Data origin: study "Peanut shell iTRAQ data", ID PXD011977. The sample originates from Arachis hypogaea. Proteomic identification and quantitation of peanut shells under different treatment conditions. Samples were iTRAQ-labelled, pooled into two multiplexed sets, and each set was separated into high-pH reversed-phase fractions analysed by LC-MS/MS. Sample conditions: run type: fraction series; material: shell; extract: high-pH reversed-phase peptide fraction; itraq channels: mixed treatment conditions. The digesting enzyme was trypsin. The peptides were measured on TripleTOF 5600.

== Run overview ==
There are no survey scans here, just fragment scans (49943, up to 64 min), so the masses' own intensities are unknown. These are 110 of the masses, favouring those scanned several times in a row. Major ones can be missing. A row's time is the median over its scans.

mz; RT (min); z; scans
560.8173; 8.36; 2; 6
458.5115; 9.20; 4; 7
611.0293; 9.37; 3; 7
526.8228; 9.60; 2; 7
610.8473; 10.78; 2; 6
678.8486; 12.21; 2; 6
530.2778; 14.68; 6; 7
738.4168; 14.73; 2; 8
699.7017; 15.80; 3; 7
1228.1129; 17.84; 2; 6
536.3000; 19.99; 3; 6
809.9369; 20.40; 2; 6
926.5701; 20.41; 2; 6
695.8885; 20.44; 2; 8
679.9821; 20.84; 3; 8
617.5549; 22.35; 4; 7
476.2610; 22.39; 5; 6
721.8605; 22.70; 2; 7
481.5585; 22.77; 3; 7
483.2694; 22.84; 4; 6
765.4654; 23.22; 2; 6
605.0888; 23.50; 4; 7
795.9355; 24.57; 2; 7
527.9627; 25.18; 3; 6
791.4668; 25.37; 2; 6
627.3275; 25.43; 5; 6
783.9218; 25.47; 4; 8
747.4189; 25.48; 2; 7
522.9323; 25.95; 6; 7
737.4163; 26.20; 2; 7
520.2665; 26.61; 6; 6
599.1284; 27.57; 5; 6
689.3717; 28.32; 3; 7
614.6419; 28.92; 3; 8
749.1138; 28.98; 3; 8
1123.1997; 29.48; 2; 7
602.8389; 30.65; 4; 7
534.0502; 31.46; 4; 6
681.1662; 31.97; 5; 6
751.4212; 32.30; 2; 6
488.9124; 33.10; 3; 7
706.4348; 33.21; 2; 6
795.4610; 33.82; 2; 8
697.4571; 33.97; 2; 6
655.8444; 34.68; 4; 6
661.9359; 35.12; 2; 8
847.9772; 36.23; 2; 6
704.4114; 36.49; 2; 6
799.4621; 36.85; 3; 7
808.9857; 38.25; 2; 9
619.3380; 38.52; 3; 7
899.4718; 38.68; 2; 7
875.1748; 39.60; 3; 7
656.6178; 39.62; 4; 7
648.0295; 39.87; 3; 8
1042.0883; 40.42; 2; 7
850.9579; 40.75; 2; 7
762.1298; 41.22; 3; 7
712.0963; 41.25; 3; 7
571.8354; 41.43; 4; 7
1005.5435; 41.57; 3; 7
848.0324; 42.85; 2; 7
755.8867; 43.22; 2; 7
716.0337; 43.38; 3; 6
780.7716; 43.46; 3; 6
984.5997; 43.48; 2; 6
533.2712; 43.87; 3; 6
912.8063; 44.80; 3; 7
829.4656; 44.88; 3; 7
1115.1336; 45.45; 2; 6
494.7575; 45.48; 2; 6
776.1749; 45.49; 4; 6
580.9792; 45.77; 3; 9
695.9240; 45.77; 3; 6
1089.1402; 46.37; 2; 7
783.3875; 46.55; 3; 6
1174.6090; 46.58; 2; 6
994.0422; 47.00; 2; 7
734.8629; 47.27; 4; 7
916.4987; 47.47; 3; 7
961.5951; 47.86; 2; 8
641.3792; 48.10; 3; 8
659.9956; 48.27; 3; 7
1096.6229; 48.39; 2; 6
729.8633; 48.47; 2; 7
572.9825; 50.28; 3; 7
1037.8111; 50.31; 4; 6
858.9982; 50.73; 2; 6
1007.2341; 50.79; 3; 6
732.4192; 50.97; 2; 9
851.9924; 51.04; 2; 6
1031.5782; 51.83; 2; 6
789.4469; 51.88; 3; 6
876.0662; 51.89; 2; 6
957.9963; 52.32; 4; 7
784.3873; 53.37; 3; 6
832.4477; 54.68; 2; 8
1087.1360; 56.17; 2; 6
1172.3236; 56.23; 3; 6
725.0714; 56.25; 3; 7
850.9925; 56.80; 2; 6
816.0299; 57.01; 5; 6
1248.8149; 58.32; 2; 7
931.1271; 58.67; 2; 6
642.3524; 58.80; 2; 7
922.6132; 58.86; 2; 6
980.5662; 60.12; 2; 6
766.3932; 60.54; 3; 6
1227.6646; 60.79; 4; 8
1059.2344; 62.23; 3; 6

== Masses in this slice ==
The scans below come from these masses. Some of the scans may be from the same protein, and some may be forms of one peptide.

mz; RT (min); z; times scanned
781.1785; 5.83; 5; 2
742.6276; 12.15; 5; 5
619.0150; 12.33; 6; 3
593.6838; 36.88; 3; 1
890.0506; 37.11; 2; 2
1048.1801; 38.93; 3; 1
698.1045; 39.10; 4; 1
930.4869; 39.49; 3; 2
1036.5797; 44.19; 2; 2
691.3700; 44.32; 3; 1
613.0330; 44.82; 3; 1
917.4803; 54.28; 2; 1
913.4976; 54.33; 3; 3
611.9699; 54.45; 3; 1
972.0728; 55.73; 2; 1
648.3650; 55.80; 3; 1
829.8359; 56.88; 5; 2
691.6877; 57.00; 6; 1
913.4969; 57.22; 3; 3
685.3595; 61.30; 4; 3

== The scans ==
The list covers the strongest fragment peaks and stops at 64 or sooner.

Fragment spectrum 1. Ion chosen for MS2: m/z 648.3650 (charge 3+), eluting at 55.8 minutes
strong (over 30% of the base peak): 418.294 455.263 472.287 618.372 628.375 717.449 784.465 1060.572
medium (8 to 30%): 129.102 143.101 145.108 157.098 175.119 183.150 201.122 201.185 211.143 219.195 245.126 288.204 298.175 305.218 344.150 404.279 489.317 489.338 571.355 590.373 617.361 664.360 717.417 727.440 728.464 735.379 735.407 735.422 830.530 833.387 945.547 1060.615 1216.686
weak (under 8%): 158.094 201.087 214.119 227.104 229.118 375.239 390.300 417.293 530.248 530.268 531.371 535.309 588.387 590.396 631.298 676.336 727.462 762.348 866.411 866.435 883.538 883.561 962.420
Ranking:
- [iTRAQ8plex]-LAEVLDDVGVGVPLSR: very high
Source protein: C2 domain-containing protein (Ahy_A05g021939, A0A445CZ41)
What each peak is: internal-VG-CO = 129.10 | internal-VG = 157.10 | y1-NH3 = 158.09 | y1 = 175.12 | internal-PL-CO = 183.15 | internal-AE = 201.09 | internal-LS = 201.12 | internal-PL = 211.14 | internal-GVG = 214.12 | internal-EV = 229.12 | y2-NH3 = 245.13 | internal-PLS = 298.18 | y3 = 375.24 | a1 = 390.30 | b1 = 418.29 | y4-NH3 = 455.26 | y4 = 472.29 | b2 = 489.34 | y5 = 571.36 | a3 = 590.37 | b3 = 618.37 | y6 = 628.38 | b4 = 717.45 | y7 = 727.44 | y8 = 784.47 | b5 = 830.53 | y9 = 883.54 | b6 = 945.55 | b7 = 1060.57 | b9 = 1216.69

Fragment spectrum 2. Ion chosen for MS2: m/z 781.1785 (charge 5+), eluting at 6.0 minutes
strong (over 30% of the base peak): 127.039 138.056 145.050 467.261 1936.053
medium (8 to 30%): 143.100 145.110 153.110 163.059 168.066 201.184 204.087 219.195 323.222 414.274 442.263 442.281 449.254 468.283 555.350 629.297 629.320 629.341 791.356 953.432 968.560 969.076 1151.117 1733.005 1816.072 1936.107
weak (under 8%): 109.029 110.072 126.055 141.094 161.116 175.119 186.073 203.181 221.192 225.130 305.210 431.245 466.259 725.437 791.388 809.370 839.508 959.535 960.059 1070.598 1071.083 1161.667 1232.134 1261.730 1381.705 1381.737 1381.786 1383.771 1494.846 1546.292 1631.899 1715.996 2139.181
Ranking: unidentified

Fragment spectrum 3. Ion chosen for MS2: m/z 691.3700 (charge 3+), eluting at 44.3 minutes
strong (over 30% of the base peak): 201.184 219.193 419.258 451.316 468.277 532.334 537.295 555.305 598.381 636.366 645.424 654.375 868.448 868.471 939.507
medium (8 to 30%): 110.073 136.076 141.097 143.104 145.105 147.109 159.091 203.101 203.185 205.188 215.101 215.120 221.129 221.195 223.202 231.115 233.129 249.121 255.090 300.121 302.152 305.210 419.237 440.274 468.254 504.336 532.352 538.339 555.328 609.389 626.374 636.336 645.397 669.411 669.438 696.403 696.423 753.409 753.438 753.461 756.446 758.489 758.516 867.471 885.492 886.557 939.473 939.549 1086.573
Ranking:
- [iTRAQ8plex]-YSVVDAFTESAFK[iTRAQ8plex]: very high
Source protein: Isomerase (Ahy_B06g079995, A0A444YGX7)
What each peak is: Imm-Y = 136.08 | internal-VD = 215.10 | internal-FT-CO = 221.13 | internal-FT = 249.12 | cleaved tag = 305.21 | a1 = 440.27 | y1 = 451.32 | b1 = 468.28 | b2-H2O = 537.30 | b2 = 555.31 | y2 = 598.38 | a3 = 626.37 | b3-H2O = 636.37 | b3 = 654.38 | y3 = 669.41 | b4 = 753.44 | y4 = 756.45 | y5-H2O = 867.47 | b5 = 868.47 | y5 = 885.49 | b6 = 939.51 | b7 = 1086.57

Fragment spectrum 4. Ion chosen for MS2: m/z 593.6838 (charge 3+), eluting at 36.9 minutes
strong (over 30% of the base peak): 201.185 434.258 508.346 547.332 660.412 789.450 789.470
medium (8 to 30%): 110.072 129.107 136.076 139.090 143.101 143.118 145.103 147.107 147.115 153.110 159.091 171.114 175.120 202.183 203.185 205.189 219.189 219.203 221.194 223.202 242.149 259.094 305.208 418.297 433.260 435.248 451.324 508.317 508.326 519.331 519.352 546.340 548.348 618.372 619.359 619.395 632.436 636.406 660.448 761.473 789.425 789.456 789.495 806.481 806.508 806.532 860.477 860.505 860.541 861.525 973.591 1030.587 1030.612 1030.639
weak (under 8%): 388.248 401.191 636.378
Ranking:
- [iTRAQ8plex]-ELIEALGLQGK[iTRAQ8plex]: very high
Source protein: Protoporphyrinogen oxidase (Ahy_B06g084835, A0A444YSV7)
What each peak is: internal-ALG = 242.15 | b1 = 434.26 | y1 = 451.32 | y2 = 508.35 | a2 = 519.35 | b2 = 547.33 | a3 = 632.44 | y3 = 636.41 | a4 = 761.47 | b4 = 789.47 | y5 = 806.51 | b5 = 860.51 | b6 = 973.59 | b7 = 1030.61

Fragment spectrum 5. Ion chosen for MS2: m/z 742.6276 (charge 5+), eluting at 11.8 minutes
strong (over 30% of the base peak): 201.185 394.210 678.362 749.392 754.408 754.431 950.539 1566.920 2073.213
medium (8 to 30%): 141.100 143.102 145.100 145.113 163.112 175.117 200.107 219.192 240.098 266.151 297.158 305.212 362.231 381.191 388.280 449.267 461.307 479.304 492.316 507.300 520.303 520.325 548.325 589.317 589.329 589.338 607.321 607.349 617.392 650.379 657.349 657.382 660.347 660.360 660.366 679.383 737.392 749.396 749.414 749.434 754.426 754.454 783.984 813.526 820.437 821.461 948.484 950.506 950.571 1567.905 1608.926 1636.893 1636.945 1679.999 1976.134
Ranking:
- [iTRAQ8plex]-GSASAAAQQQK[iTRAQ8plex]PPAQLPSK[iTRAQ8plex]PVPPSQAVR: high
Source protein: Hyaluronan/mRNA-binding protein domain-containing protein (Ahy_B09g095376, A0A444XDN9)
What each peak is: y1 = 175.12 | internal-PPA = 266.15 | cleaved tag = 305.21 | b1 = 362.23 | internal-PPAQ = 394.21 | b2 = 449.27 | a3 = 492.32 | b3 = 520.30 | b4-H2O = 589.33 | internal-PSK[iTRAQ8plex] = 617.39 | a5 = 650.38 | b5-H2O = 660.36 | b5 = 678.36 | y7-NH3 = 737.39 | b6 = 749.41 | y7 = 754.43 | b7 = 820.44 | y9 = 950.54 | y12 = 1566.92 | a11 = 1608.93 | b11 = 1636.95 | y13 = 1680.00 | y16 = 1976.13 | y17 = 2073.21

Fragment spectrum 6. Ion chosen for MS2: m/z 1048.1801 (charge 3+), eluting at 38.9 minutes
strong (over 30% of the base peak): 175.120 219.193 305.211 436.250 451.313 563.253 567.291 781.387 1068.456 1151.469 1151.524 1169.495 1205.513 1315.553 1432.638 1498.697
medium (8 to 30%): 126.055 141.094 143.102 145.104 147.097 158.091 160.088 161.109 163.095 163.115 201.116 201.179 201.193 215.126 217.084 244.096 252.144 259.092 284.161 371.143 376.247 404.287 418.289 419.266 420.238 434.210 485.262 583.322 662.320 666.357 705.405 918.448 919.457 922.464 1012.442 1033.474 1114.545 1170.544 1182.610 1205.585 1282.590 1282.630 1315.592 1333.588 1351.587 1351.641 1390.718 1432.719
Ranking:
- [iTRAQ8plex]-MMVDDDGTLSEIVVQGDDQQVEQMR: very high
Source protein: Uncharacterized protein (Ahy_A06g029454, A0A445CT85)
What each peak is: y1-NH3 = 158.09 | y1 = 175.12 | cleaved tag = 305.21 | y3 = 434.21 | b1 = 436.25 | y4 = 563.25 | b2 = 567.29 | y5 = 662.32 | b3 = 666.36 | b4 = 781.39 | y7 = 918.45 | y7 isotope = 919.46 | y8 = 1033.47 | b7 = 1068.46 | b8-H2O = 1151.52 | b8 = 1169.50 | y10 = 1205.51 | b9 = 1282.59 | y11-H2O = 1315.55 | y11 = 1333.59 | b10-H2O = 1351.64 | y12 = 1432.64 | b11 = 1498.70

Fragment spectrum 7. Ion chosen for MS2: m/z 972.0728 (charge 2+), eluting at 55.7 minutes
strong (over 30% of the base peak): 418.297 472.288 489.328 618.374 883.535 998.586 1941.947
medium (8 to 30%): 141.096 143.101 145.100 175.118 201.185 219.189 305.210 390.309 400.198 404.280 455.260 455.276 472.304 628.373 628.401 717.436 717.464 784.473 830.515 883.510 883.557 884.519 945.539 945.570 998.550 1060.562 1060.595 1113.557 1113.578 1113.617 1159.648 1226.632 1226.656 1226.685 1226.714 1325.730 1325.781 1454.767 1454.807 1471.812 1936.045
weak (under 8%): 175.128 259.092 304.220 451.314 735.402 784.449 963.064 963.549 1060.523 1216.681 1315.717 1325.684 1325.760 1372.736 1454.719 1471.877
The same neutral mass as scan 1, in a different charge state and at about the same time. Recurring here: scan 1's b5, b7, b9, y1, y4, y6, y8 and y9.
Ranking:
- [iTRAQ8plex]-LAEVLDDVGVGVPLSR: very high
Source protein: C2 domain-containing protein (Ahy_A05g021939, A0A445CZ41)
What each peak is: y1 = 175.12 | cleaved tag = 305.21 | a1 = 390.31 | b1 = 418.30 | y4-NH3 = 455.26 | y4 = 472.29 | b2 = 489.33 | b3 = 618.37 | y6 = 628.37 | b4 = 717.44 | y8 = 784.47 | b5 = 830.52 | y9 = 883.54 | b6 = 945.57 | p-H2O++ = 963.06 | p-NH3++ = 963.55 | y10 = 998.55 | b7 = 1060.60 | y11 = 1113.58 | b8 = 1159.65 | b9 = 1216.68 | y12 = 1226.69 | b10 = 1315.72 | y13 = 1325.73 | b11 = 1372.74 | y14 = 1454.77 | b12 = 1471.81

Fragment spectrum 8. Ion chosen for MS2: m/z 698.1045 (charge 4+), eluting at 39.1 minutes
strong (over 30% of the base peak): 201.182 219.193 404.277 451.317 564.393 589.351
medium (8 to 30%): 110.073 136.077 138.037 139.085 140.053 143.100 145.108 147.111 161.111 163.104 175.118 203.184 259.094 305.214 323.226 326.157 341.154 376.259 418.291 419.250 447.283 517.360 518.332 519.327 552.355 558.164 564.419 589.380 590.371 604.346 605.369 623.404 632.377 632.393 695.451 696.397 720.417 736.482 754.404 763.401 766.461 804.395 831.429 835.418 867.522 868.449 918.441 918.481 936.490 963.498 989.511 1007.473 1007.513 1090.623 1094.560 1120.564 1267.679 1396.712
Ranking:
- [iTRAQ8plex]-AAAAMDTAIQEDDSETVAMIK[iTRAQ8plex]: high
Source protein: NifU-like protein 4 (Ahy_B09g099534, A0A444XU50)
What each peak is: cleaved tag = 305.21 | b2 = 447.28 | y1 = 451.32 | b3 = 518.33 | y2 = 564.39 | b4 = 589.35 | y3 = 695.45 | b6 = 835.42 | b7-H2O = 918.48 | b7 = 936.49 | b8-H2O = 989.51 | b8 = 1007.51

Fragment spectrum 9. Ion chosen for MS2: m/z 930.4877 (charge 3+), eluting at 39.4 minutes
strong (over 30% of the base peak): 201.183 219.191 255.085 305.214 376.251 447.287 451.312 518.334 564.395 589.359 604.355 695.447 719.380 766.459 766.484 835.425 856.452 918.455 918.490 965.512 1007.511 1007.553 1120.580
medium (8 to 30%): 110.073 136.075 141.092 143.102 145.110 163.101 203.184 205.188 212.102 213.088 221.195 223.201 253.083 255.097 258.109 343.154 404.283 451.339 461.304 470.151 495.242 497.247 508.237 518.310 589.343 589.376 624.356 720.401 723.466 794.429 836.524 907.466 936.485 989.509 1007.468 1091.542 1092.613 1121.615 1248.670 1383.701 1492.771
Same neutral mass as scan 8, in a different charge state and at about the same time. Recurring here: that scan's b3, b4, b6, b7, b8, y1, y2 and y3.
Ranking:
- [iTRAQ8plex]-AAAAMDTAIQEDDSETVAMIK[iTRAQ8plex]: very high
Source protein: NifU-like protein 4 (Ahy_B09g099534, A0A444XU50)
What each peak is: cleaved tag = 305.21 | b1 = 376.25 | b2 = 447.29 | y1 = 451.31 | b3 = 518.33 | y2 = 564.40 | b4 = 589.36 | y3 = 695.45 | b5 = 720.40 | y4 = 766.48 | b6 = 835.43 | b7-H2O = 918.46 | b7 = 936.49 | b8-H2O = 989.51 | b8 = 1007.51 | b9 = 1120.58 | b10 = 1248.67

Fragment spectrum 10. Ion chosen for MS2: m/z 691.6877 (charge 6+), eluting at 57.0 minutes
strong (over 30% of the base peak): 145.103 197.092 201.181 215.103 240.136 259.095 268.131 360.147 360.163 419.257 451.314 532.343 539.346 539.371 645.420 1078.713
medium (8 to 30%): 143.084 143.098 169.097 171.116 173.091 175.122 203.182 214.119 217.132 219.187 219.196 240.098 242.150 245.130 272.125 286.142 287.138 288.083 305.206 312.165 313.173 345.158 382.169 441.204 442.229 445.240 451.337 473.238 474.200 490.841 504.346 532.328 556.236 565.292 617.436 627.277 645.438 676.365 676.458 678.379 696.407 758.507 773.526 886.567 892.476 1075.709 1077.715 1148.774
Ranking:
- [Acetyl]-ATANPFDLLGDDAEDPSQQLAAAEAMAAAVAPPK[iTRAQ8plex]K[iTRAQ8plex]: low
Source protein: Hyaluronan/mRNA-binding protein domain-containing protein (Ahy_B09g095376, A0A444XDN9), if the peptide is right
What each peak is: b2-H2O = 197.09 | internal-AAA = 214.12 | b2 = 215.10 | internal-AAV = 242.15 | b3-H2O = 268.13 | internal-AAE = 272.13 | b3 = 286.14 | internal-TAN = 287.14 | internal-GDD = 288.08 | internal-AMAA = 345.16 | b4-H2O = 382.17 | y1 = 451.31 | internal-PFDL = 473.24 | internal-NPFD = 474.20 | y3++ = 490.84 | y4++ = 539.37 | b6-NH3 = 627.28 | y4 = 1077.72 | y5 = 1148.77

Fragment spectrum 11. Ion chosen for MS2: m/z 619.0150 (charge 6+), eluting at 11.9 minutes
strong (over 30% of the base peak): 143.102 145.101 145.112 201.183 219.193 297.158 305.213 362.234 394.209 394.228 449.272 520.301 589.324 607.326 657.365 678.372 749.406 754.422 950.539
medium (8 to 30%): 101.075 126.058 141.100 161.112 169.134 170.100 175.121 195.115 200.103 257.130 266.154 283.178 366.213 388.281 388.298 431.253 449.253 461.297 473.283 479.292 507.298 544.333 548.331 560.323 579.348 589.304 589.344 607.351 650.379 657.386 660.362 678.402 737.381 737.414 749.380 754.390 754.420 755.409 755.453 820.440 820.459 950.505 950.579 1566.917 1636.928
Same neutral mass as scan 5, in a different charge state and at about the same time. Shared peaks include that scan's b5, b6, b7, b11, y1, y7, y9 and y12.
Ranking:
- [iTRAQ8plex]-GSASAAAQQQK[iTRAQ8plex]PPAQLPSK[iTRAQ8plex]PVPPSQAVR: very high
Source protein: Hyaluronan/mRNA-binding protein domain-containing protein (Ahy_B09g095376, A0A444XDN9)
What each peak is: y1 = 175.12 | internal-PAQ = 297.16 | cleaved tag = 305.21 | b1 = 362.23 | internal-PPAQ = 394.21 | b2-H2O = 431.25 | b2 = 449.27 | y4 = 473.28 | b3 = 520.30 | y5 = 560.32 | b4-H2O = 589.32 | b4 = 607.33 | a5 = 650.38 | y6 = 657.37 | b5-H2O = 660.36 | b5 = 678.37 | y7-NH3 = 737.38 | b6 = 749.41 | y7 = 754.42 | b7 = 820.44 | y9 = 950.54 | y12 = 1566.92 | b11 = 1636.93

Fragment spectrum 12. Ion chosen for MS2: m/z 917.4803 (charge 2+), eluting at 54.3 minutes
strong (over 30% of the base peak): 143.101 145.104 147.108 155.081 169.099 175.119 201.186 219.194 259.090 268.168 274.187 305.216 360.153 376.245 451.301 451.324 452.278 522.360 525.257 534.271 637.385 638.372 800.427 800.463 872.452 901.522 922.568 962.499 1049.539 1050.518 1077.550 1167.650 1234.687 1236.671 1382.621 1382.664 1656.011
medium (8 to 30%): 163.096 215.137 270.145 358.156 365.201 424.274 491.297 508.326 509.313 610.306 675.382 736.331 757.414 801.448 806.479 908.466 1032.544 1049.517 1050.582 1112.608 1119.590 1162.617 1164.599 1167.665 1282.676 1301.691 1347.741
Ranking:
- [iTRAQ8plex]-FGTFDILSDMEVR: very high
Source protein: Thioredoxin domain-containing protein (Ahy_B03g063225, A0A444ZWJ4)
What each peak is: y1 = 175.12 | y2 = 274.19 | cleaved tag = 305.22 | y6-NH3++ = 360.15 | b1 = 452.28 | b2-H2O = 491.30 | y4 = 534.27 | y6 = 736.33 | b4 = 757.41 | b5 = 872.45 | p-H2O++ = 908.47 | y8 = 962.50 | y12 = 1382.66

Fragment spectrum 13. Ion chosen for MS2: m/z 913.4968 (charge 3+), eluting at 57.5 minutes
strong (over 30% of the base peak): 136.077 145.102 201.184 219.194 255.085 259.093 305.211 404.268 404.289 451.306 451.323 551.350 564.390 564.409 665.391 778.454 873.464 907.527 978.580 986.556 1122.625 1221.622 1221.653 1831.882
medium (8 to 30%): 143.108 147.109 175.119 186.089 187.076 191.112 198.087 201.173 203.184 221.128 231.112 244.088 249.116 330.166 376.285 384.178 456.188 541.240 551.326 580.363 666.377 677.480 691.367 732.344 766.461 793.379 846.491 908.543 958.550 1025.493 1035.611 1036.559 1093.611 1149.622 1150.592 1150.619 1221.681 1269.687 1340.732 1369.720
Ranking:
- [iTRAQ8plex]-VFNLEEGGAFTFSGADDLLK[iTRAQ8plex]: very high
Source protein: Glutaredoxin-dependent peroxiredoxin (Ahy_B03g062420, A0A444ZU75)
What each peak is: internal-GGA = 186.09 | cleaved tag = 305.21 | a1 = 376.29 | b1 = 404.29 | y1 = 451.32 | b2 = 551.35 | y2 = 564.41 | b3 = 665.39 | y3 = 677.48 | b5 = 907.53 | y6 = 978.58 | y7 = 1035.61 | b6 = 1036.56 | y8 = 1122.63 | b8 = 1150.59 | b9 = 1221.65 | y9 = 1269.69 | b15 = 1831.88

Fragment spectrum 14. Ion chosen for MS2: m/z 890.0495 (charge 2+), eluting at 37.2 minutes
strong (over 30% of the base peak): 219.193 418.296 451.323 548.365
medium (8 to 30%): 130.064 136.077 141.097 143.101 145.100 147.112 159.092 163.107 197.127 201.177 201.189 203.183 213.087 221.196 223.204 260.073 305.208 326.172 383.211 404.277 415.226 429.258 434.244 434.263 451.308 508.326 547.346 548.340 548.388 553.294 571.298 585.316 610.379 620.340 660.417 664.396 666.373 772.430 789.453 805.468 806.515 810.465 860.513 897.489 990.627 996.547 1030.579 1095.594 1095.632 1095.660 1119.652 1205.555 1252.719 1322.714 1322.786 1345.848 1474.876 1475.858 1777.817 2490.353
Same neutral mass as scan 4, at another charge and at about the same time. Recurring here: that scan's b1, b4, b5, y1 and y5.
Ranking:
- [iTRAQ8plex]-ELIEALGLQGK[iTRAQ8plex]: very high
Source protein: Protoporphyrinogen oxidase (Ahy_B06g084835, A0A444YSV7)
What each peak is: b1 = 434.26 | y1 = 451.32 | b2 = 547.35 | b3 = 660.42 | b4 = 789.45 | y5 = 806.52 | b5 = 860.51 | y7 = 990.63 | y8 = 1119.65 | y10 = 1345.85

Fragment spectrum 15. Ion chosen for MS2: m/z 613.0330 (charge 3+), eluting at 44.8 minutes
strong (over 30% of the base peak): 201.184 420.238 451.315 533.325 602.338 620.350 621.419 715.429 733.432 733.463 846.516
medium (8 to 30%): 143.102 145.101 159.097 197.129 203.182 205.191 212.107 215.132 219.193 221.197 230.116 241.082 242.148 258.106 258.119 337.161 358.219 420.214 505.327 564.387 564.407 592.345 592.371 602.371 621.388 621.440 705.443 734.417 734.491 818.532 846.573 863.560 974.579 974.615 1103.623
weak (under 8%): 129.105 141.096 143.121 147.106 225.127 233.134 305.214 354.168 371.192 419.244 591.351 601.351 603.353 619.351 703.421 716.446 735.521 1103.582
Ranking:
- [iTRAQ8plex]-DLSLIQELGLK[iTRAQ8plex]: very high
Source protein: persulfide dioxygenase (Ahy_A07g037014, A0A445CHM7)
What each peak is: internal-IQ = 242.15 | internal-QE = 258.11 | internal-IQE = 371.19 | b1 = 420.24 | y1 = 451.32 | a2 = 505.33 | b2 = 533.33 | y2 = 564.41 | a3 = 592.37 | b3-H2O = 602.34 | b3 = 620.35 | y3 = 621.42 | a4 = 705.44 | b4-H2O = 715.43 | b4 = 733.43 | b5 = 846.52 | y5 = 863.56 | b6 = 974.58 | b7 = 1103.62

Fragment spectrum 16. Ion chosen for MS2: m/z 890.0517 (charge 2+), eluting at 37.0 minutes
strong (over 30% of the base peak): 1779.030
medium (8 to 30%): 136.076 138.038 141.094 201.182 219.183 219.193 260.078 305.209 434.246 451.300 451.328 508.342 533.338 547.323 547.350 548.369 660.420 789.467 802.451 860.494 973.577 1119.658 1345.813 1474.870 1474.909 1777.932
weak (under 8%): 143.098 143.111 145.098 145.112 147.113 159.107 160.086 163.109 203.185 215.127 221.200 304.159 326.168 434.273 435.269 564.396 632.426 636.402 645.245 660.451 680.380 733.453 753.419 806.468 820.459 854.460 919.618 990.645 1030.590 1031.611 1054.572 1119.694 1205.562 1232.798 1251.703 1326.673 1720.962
Same precursor as scan 14 and at about the same time. Recurring here: scan 14's b3, b4, b5 and y8.
Ranking:
- [iTRAQ8plex]-ELIEALGLQGK[iTRAQ8plex]: very high
Source protein: Protoporphyrinogen oxidase (Ahy_B06g084835, A0A444YSV7)
What each peak is: cleaved tag = 305.21 | b1 = 434.25 | y2 = 508.34 | a3 = 632.43 | y3 = 636.40 | b3 = 660.42 | b4 = 789.47 | b5 = 860.49 | b6 = 973.58 | b7 = 1030.59 | y8 = 1119.66 | y10 = 1345.81

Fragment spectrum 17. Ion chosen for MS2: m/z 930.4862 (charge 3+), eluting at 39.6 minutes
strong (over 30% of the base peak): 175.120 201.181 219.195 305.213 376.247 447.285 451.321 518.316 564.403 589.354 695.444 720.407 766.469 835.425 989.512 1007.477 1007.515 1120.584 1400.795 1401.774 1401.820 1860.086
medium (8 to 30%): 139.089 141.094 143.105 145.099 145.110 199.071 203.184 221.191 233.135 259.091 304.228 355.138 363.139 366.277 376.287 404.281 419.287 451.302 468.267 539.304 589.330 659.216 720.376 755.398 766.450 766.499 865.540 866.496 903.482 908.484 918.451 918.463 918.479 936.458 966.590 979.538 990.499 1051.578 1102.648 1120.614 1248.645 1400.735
The same precursor as scan 9 and at about the same time. Shared peaks include that scan's b6, b8, b9, b10, y1, y2, y3 and y4.
Ranking:
- [iTRAQ8plex]-AAAAMDTAIQEDDSETVAMIK[iTRAQ8plex]: very high
Source protein: NifU-like protein 4 (Ahy_B09g099534, A0A444XU50)
What each peak is: cleaved tag = 305.21 | b1 = 376.25 | a2 = 419.29 | b2 = 447.29 | y1 = 451.32 | b3 = 518.32 | y7-H2O++ = 539.30 | y2 = 564.40 | b4 = 589.35 | y3 = 695.44 | b5 = 720.41 | y4 = 766.47 | b6 = 835.43 | y5 = 865.54 | b7-H2O = 918.46 | y14-H2O++ = 918.48 | b7 = 936.46 | y6 = 966.59 | b8-H2O = 989.51 | b8 = 1007.52 | b9 = 1120.58 | b10 = 1248.65

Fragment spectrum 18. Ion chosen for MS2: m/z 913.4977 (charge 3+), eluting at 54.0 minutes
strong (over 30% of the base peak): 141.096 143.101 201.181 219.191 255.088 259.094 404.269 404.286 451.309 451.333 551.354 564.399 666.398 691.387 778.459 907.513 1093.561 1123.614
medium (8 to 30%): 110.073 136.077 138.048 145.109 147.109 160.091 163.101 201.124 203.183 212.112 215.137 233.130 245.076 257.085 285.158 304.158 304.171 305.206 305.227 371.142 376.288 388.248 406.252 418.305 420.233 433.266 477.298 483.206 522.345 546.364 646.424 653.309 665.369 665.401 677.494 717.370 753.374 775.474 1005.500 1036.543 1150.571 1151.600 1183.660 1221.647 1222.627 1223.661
Same precursor as scan 13, but 3 min earlier. The peaks in common include that scan's b1, b2, b3, b5, b6, b9, y2 and y3.
Ranking:
- [iTRAQ8plex]-VFNLEEGGAFTFSGADDLLK[iTRAQ8plex]: high
Source protein: Glutaredoxin-dependent peroxiredoxin (Ahy_B03g062420, A0A444ZU75)
What each peak is: a1 = 376.29 | y4-NH3++ = 388.25 | b1 = 404.29 | b2 = 551.35 | y2 = 564.40 | b3 = 665.40 | y3 = 677.49 | y4-NH3 = 775.47 | b5 = 907.51 | b6 = 1036.54 | b9 = 1221.65

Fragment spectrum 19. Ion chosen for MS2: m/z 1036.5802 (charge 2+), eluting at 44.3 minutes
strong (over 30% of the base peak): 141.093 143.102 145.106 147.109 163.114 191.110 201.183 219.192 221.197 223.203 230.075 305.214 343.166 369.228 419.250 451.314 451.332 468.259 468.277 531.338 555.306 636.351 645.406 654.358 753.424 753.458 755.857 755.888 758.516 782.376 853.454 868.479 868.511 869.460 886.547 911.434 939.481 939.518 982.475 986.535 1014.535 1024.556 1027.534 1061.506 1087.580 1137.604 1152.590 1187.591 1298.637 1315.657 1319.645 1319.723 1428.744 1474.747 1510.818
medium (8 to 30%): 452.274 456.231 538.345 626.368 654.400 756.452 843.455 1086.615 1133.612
Same neutral mass as scan 3, at another charge and at about the same time. The peaks in common include scan 3's b1, b2, b5, b6, y1 and y4.
Ranking:
- [iTRAQ8plex]-YSVVDAFTESAFK[iTRAQ8plex]: very high
Source protein: Isomerase (Ahy_B06g079995, A0A444YGX7)
What each peak is: cleaved tag = 305.21 | y1 = 451.31 | b1 = 468.28 | b2 = 555.31 | b4 = 753.46 | y4 = 756.45 | b5 = 868.48 | b6 = 939.52 | y6 = 986.54 | y7 = 1133.61 | b9-H2O = 1298.64 | b11 = 1474.75

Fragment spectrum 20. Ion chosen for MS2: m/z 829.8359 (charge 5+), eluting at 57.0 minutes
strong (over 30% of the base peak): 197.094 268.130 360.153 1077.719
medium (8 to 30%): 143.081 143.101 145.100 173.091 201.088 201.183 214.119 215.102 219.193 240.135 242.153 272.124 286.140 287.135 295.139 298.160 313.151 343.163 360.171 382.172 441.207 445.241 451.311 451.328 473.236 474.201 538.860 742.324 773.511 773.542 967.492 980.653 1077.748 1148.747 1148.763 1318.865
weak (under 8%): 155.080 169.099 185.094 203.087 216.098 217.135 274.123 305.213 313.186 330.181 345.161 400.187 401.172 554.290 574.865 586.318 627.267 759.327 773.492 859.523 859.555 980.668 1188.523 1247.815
Ranking:
- [Acetyl]-ATANPFDLLGDDAEDPSQQLAAAEAMAAAVAPPK[iTRAQ8plex]K[iTRAQ8plex]: high
Source protein: Hyaluronan/mRNA-binding protein domain-containing protein (Ahy_B09g095376, A0A444XDN9)
What each peak is: b2-H2O = 197.09 | internal-AAA = 214.12 | b2 = 215.10 | b3-H2O = 268.13 | internal-AAE = 272.12 | internal-AMA = 274.12 | b3 = 286.14 | internal-TAN = 287.14 | internal-PSQ-H2O = 295.14 | cleaved tag = 305.21 | internal-PSQ = 313.15 | internal-QLA = 313.19 | internal-AAAE = 343.16 | internal-AMAA = 345.16 | internal-PFD = 360.15 | b4-H2O = 382.17 | b4 = 400.19 | internal-PSQQ = 441.21 | y1 = 451.31 | internal-PFDL = 473.24 | internal-PSQQL = 554.29 | internal-PFDLL = 586.32 | b6-NH3 = 627.27 | b7 = 759.33 | b9-H2O = 967.49 | y3 = 980.67 | y4 = 1077.72 | y5 = 1148.76 | y6 = 1247.82 | y7 = 1318.87

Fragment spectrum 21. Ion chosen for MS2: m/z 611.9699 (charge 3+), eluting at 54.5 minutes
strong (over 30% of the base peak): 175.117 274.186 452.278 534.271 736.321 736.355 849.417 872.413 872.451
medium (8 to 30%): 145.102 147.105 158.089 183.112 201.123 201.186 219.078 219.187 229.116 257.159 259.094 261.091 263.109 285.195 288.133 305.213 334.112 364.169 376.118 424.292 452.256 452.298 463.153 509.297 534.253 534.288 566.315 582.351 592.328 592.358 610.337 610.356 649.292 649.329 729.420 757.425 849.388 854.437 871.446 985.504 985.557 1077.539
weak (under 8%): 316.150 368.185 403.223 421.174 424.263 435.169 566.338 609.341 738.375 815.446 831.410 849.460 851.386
Same neutral mass as scan 12, at another charge and at about the same time. The peaks in common include that scan's b1, b4, b5, y1, y2, y4 and y6.
Ranking:
- [iTRAQ8plex]-FGTFDILSDMEVR: very high
Source protein: Thioredoxin domain-containing protein (Ahy_B03g063225, A0A444ZWJ4)
What each peak is: y1 = 175.12 | internal-LS-H2O = 183.11 | internal-LS = 201.12 | internal-DI = 229.12 | y2-NH3 = 257.16 | internal-ME = 261.09 | y2 = 274.19 | cleaved tag = 305.21 | y5-H2O++ = 316.15 | internal-DME = 376.12 | y3 = 403.22 | a1 = 424.29 | b1 = 452.28 | b2 = 509.30 | y4 = 534.27 | a3 = 582.35 | b3-H2O = 592.33 | b3 = 610.36 | y5 = 649.29 | a4 = 729.42 | y6 = 736.32 | b4 = 757.43 | y7-H2O = 831.41 | y7 = 849.42 | b5-H2O = 854.44 | b5 = 872.45 | y9 = 1077.54

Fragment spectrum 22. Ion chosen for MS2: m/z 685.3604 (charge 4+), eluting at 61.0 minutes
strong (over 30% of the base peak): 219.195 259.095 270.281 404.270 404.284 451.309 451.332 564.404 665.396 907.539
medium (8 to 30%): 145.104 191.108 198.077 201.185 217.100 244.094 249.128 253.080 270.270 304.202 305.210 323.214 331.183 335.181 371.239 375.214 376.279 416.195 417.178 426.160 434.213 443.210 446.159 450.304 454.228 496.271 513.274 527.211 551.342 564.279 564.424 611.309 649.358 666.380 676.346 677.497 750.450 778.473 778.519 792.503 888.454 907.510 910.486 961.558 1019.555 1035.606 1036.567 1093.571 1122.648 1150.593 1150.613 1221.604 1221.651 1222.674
Same neutral mass as scan 13, in a different charge state, but 3 min later. The peaks in common include that scan's b5, b6, b8, b9, y2, y3, y7 and y8.
Ranking:
- [iTRAQ8plex]-VFNLEEGGAFTFSGADDLLK[iTRAQ8plex]: very high
Source protein: Glutaredoxin-dependent peroxiredoxin (Ahy_B03g062420, A0A444ZU75)
What each peak is: internal-EGG = 244.09 | a1 = 376.28 | b1 = 404.28 | b2 = 551.34 | y2 = 564.40 | b3 = 665.40 | y3 = 677.50 | b4 = 778.47 | y4 = 792.50 | b5 = 907.51 | y5 = 907.54 | y6-NH3 = 961.56 | b6-NH3 = 1019.56 | y7 = 1035.61 | b6 = 1036.57 | b7 = 1093.57 | y8 = 1122.65 | b8 = 1150.61 | b9 = 1221.65

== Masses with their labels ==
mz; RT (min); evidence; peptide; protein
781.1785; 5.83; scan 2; unknown; -
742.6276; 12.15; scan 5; [iTRAQ8plex]-GSASAAAQQQK[iTRAQ8plex]PPAQLPSK[iTRAQ8plex]PVPPSQAVR; Hyaluronan/mRNA-binding protein domain-containing protein (A0A444XDN9)
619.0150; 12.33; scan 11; [iTRAQ8plex]-GSASAAAQQQK[iTRAQ8plex]PPAQLPSK[iTRAQ8plex]PVPPSQAVR; Hyaluronan/mRNA-binding protein domain-containing protein (A0A444XDN9)
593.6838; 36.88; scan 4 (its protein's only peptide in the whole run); [iTRAQ8plex]-ELIEALGLQGK[iTRAQ8plex]; Protoporphyrinogen oxidase (A0A444YSV7) (rests on one peptide)
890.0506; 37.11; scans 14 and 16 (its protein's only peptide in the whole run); [iTRAQ8plex]-ELIEALGLQGK[iTRAQ8plex]; Protoporphyrinogen oxidase (A0A444YSV7) (rests on one peptide)
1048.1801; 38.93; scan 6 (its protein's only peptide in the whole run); [iTRAQ8plex]-MMVDDDGTLSEIVVQGDDQQVEQMR; Uncharacterized protein (A0A445CT85) (rests on one peptide)
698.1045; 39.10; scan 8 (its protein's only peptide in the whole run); [iTRAQ8plex]-AAAAMDTAIQEDDSETVAMIK[iTRAQ8plex]; NifU-like protein 4 (A0A444XU50) (rests on one peptide)
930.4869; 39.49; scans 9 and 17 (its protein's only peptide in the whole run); [iTRAQ8plex]-AAAAMDTAIQEDDSETVAMIK[iTRAQ8plex]; NifU-like protein 4 (A0A444XU50) (rests on one peptide)
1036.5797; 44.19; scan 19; [iTRAQ8plex]-YSVVDAFTESAFK[iTRAQ8plex]; Isomerase (A0A444YGX7)
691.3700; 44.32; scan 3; [iTRAQ8plex]-YSVVDAFTESAFK[iTRAQ8plex]; Isomerase (A0A444YGX7)
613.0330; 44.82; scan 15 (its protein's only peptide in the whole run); [iTRAQ8plex]-DLSLIQELGLK[iTRAQ8plex]; persulfide dioxygenase (A0A445CHM7) (rests on one peptide)
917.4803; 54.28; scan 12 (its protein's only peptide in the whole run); [iTRAQ8plex]-FGTFDILSDMEVR; Thioredoxin domain-containing protein (A0A444ZWJ4) (rests on one peptide)
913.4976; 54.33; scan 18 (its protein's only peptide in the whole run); [iTRAQ8plex]-VFNLEEGGAFTFSGADDLLK[iTRAQ8plex]; Glutaredoxin-dependent peroxiredoxin (A0A444ZU75) (rests on one peptide)
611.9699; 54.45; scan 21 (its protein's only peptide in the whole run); [iTRAQ8plex]-FGTFDILSDMEVR; Thioredoxin domain-containing protein (A0A444ZWJ4) (rests on one peptide)
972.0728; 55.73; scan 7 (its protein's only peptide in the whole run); [iTRAQ8plex]-LAEVLDDVGVGVPLSR; C2 domain-containing protein (A0A445CZ41) (rests on one peptide)
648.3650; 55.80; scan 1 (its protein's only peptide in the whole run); [iTRAQ8plex]-LAEVLDDVGVGVPLSR; C2 domain-containing protein (A0A445CZ41) (rests on one peptide)
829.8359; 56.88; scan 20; [Acetyl]-ATANPFDLLGDDAEDPSQQLAAAEAMAAAVAPPK[iTRAQ8plex]K[iTRAQ8plex]; Hyaluronan/mRNA-binding protein domain-containing protein (A0A444XDN9)
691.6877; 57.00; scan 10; [Acetyl]-ATANPFDLLGDDAEDPSQQLAAAEAMAAAVAPPK[iTRAQ8plex]K[iTRAQ8plex] (uncertain); Hyaluronan/mRNA-binding protein domain-containing protein (A0A444XDN9), if the peptide is right
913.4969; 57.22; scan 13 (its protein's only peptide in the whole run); [iTRAQ8plex]-VFNLEEGGAFTFSGADDLLK[iTRAQ8plex]; Glutaredoxin-dependent peroxiredoxin (A0A444ZU75) (rests on one peptide)
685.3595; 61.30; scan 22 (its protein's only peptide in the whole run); [iTRAQ8plex]-VFNLEEGGAFTFSGADDLLK[iTRAQ8plex]; Glutaredoxin-dependent peroxiredoxin (A0A444ZU75) (rests on one peptide)

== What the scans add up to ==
- Scans 5, 11 and 20: 2 peptides of Hyaluronan/mRNA-binding protein domain-containing protein (Ahy_B09g095376, A0A444XDN9). These scans cover residues 2-64 of its 365 residues. Scan 10 may belong here too.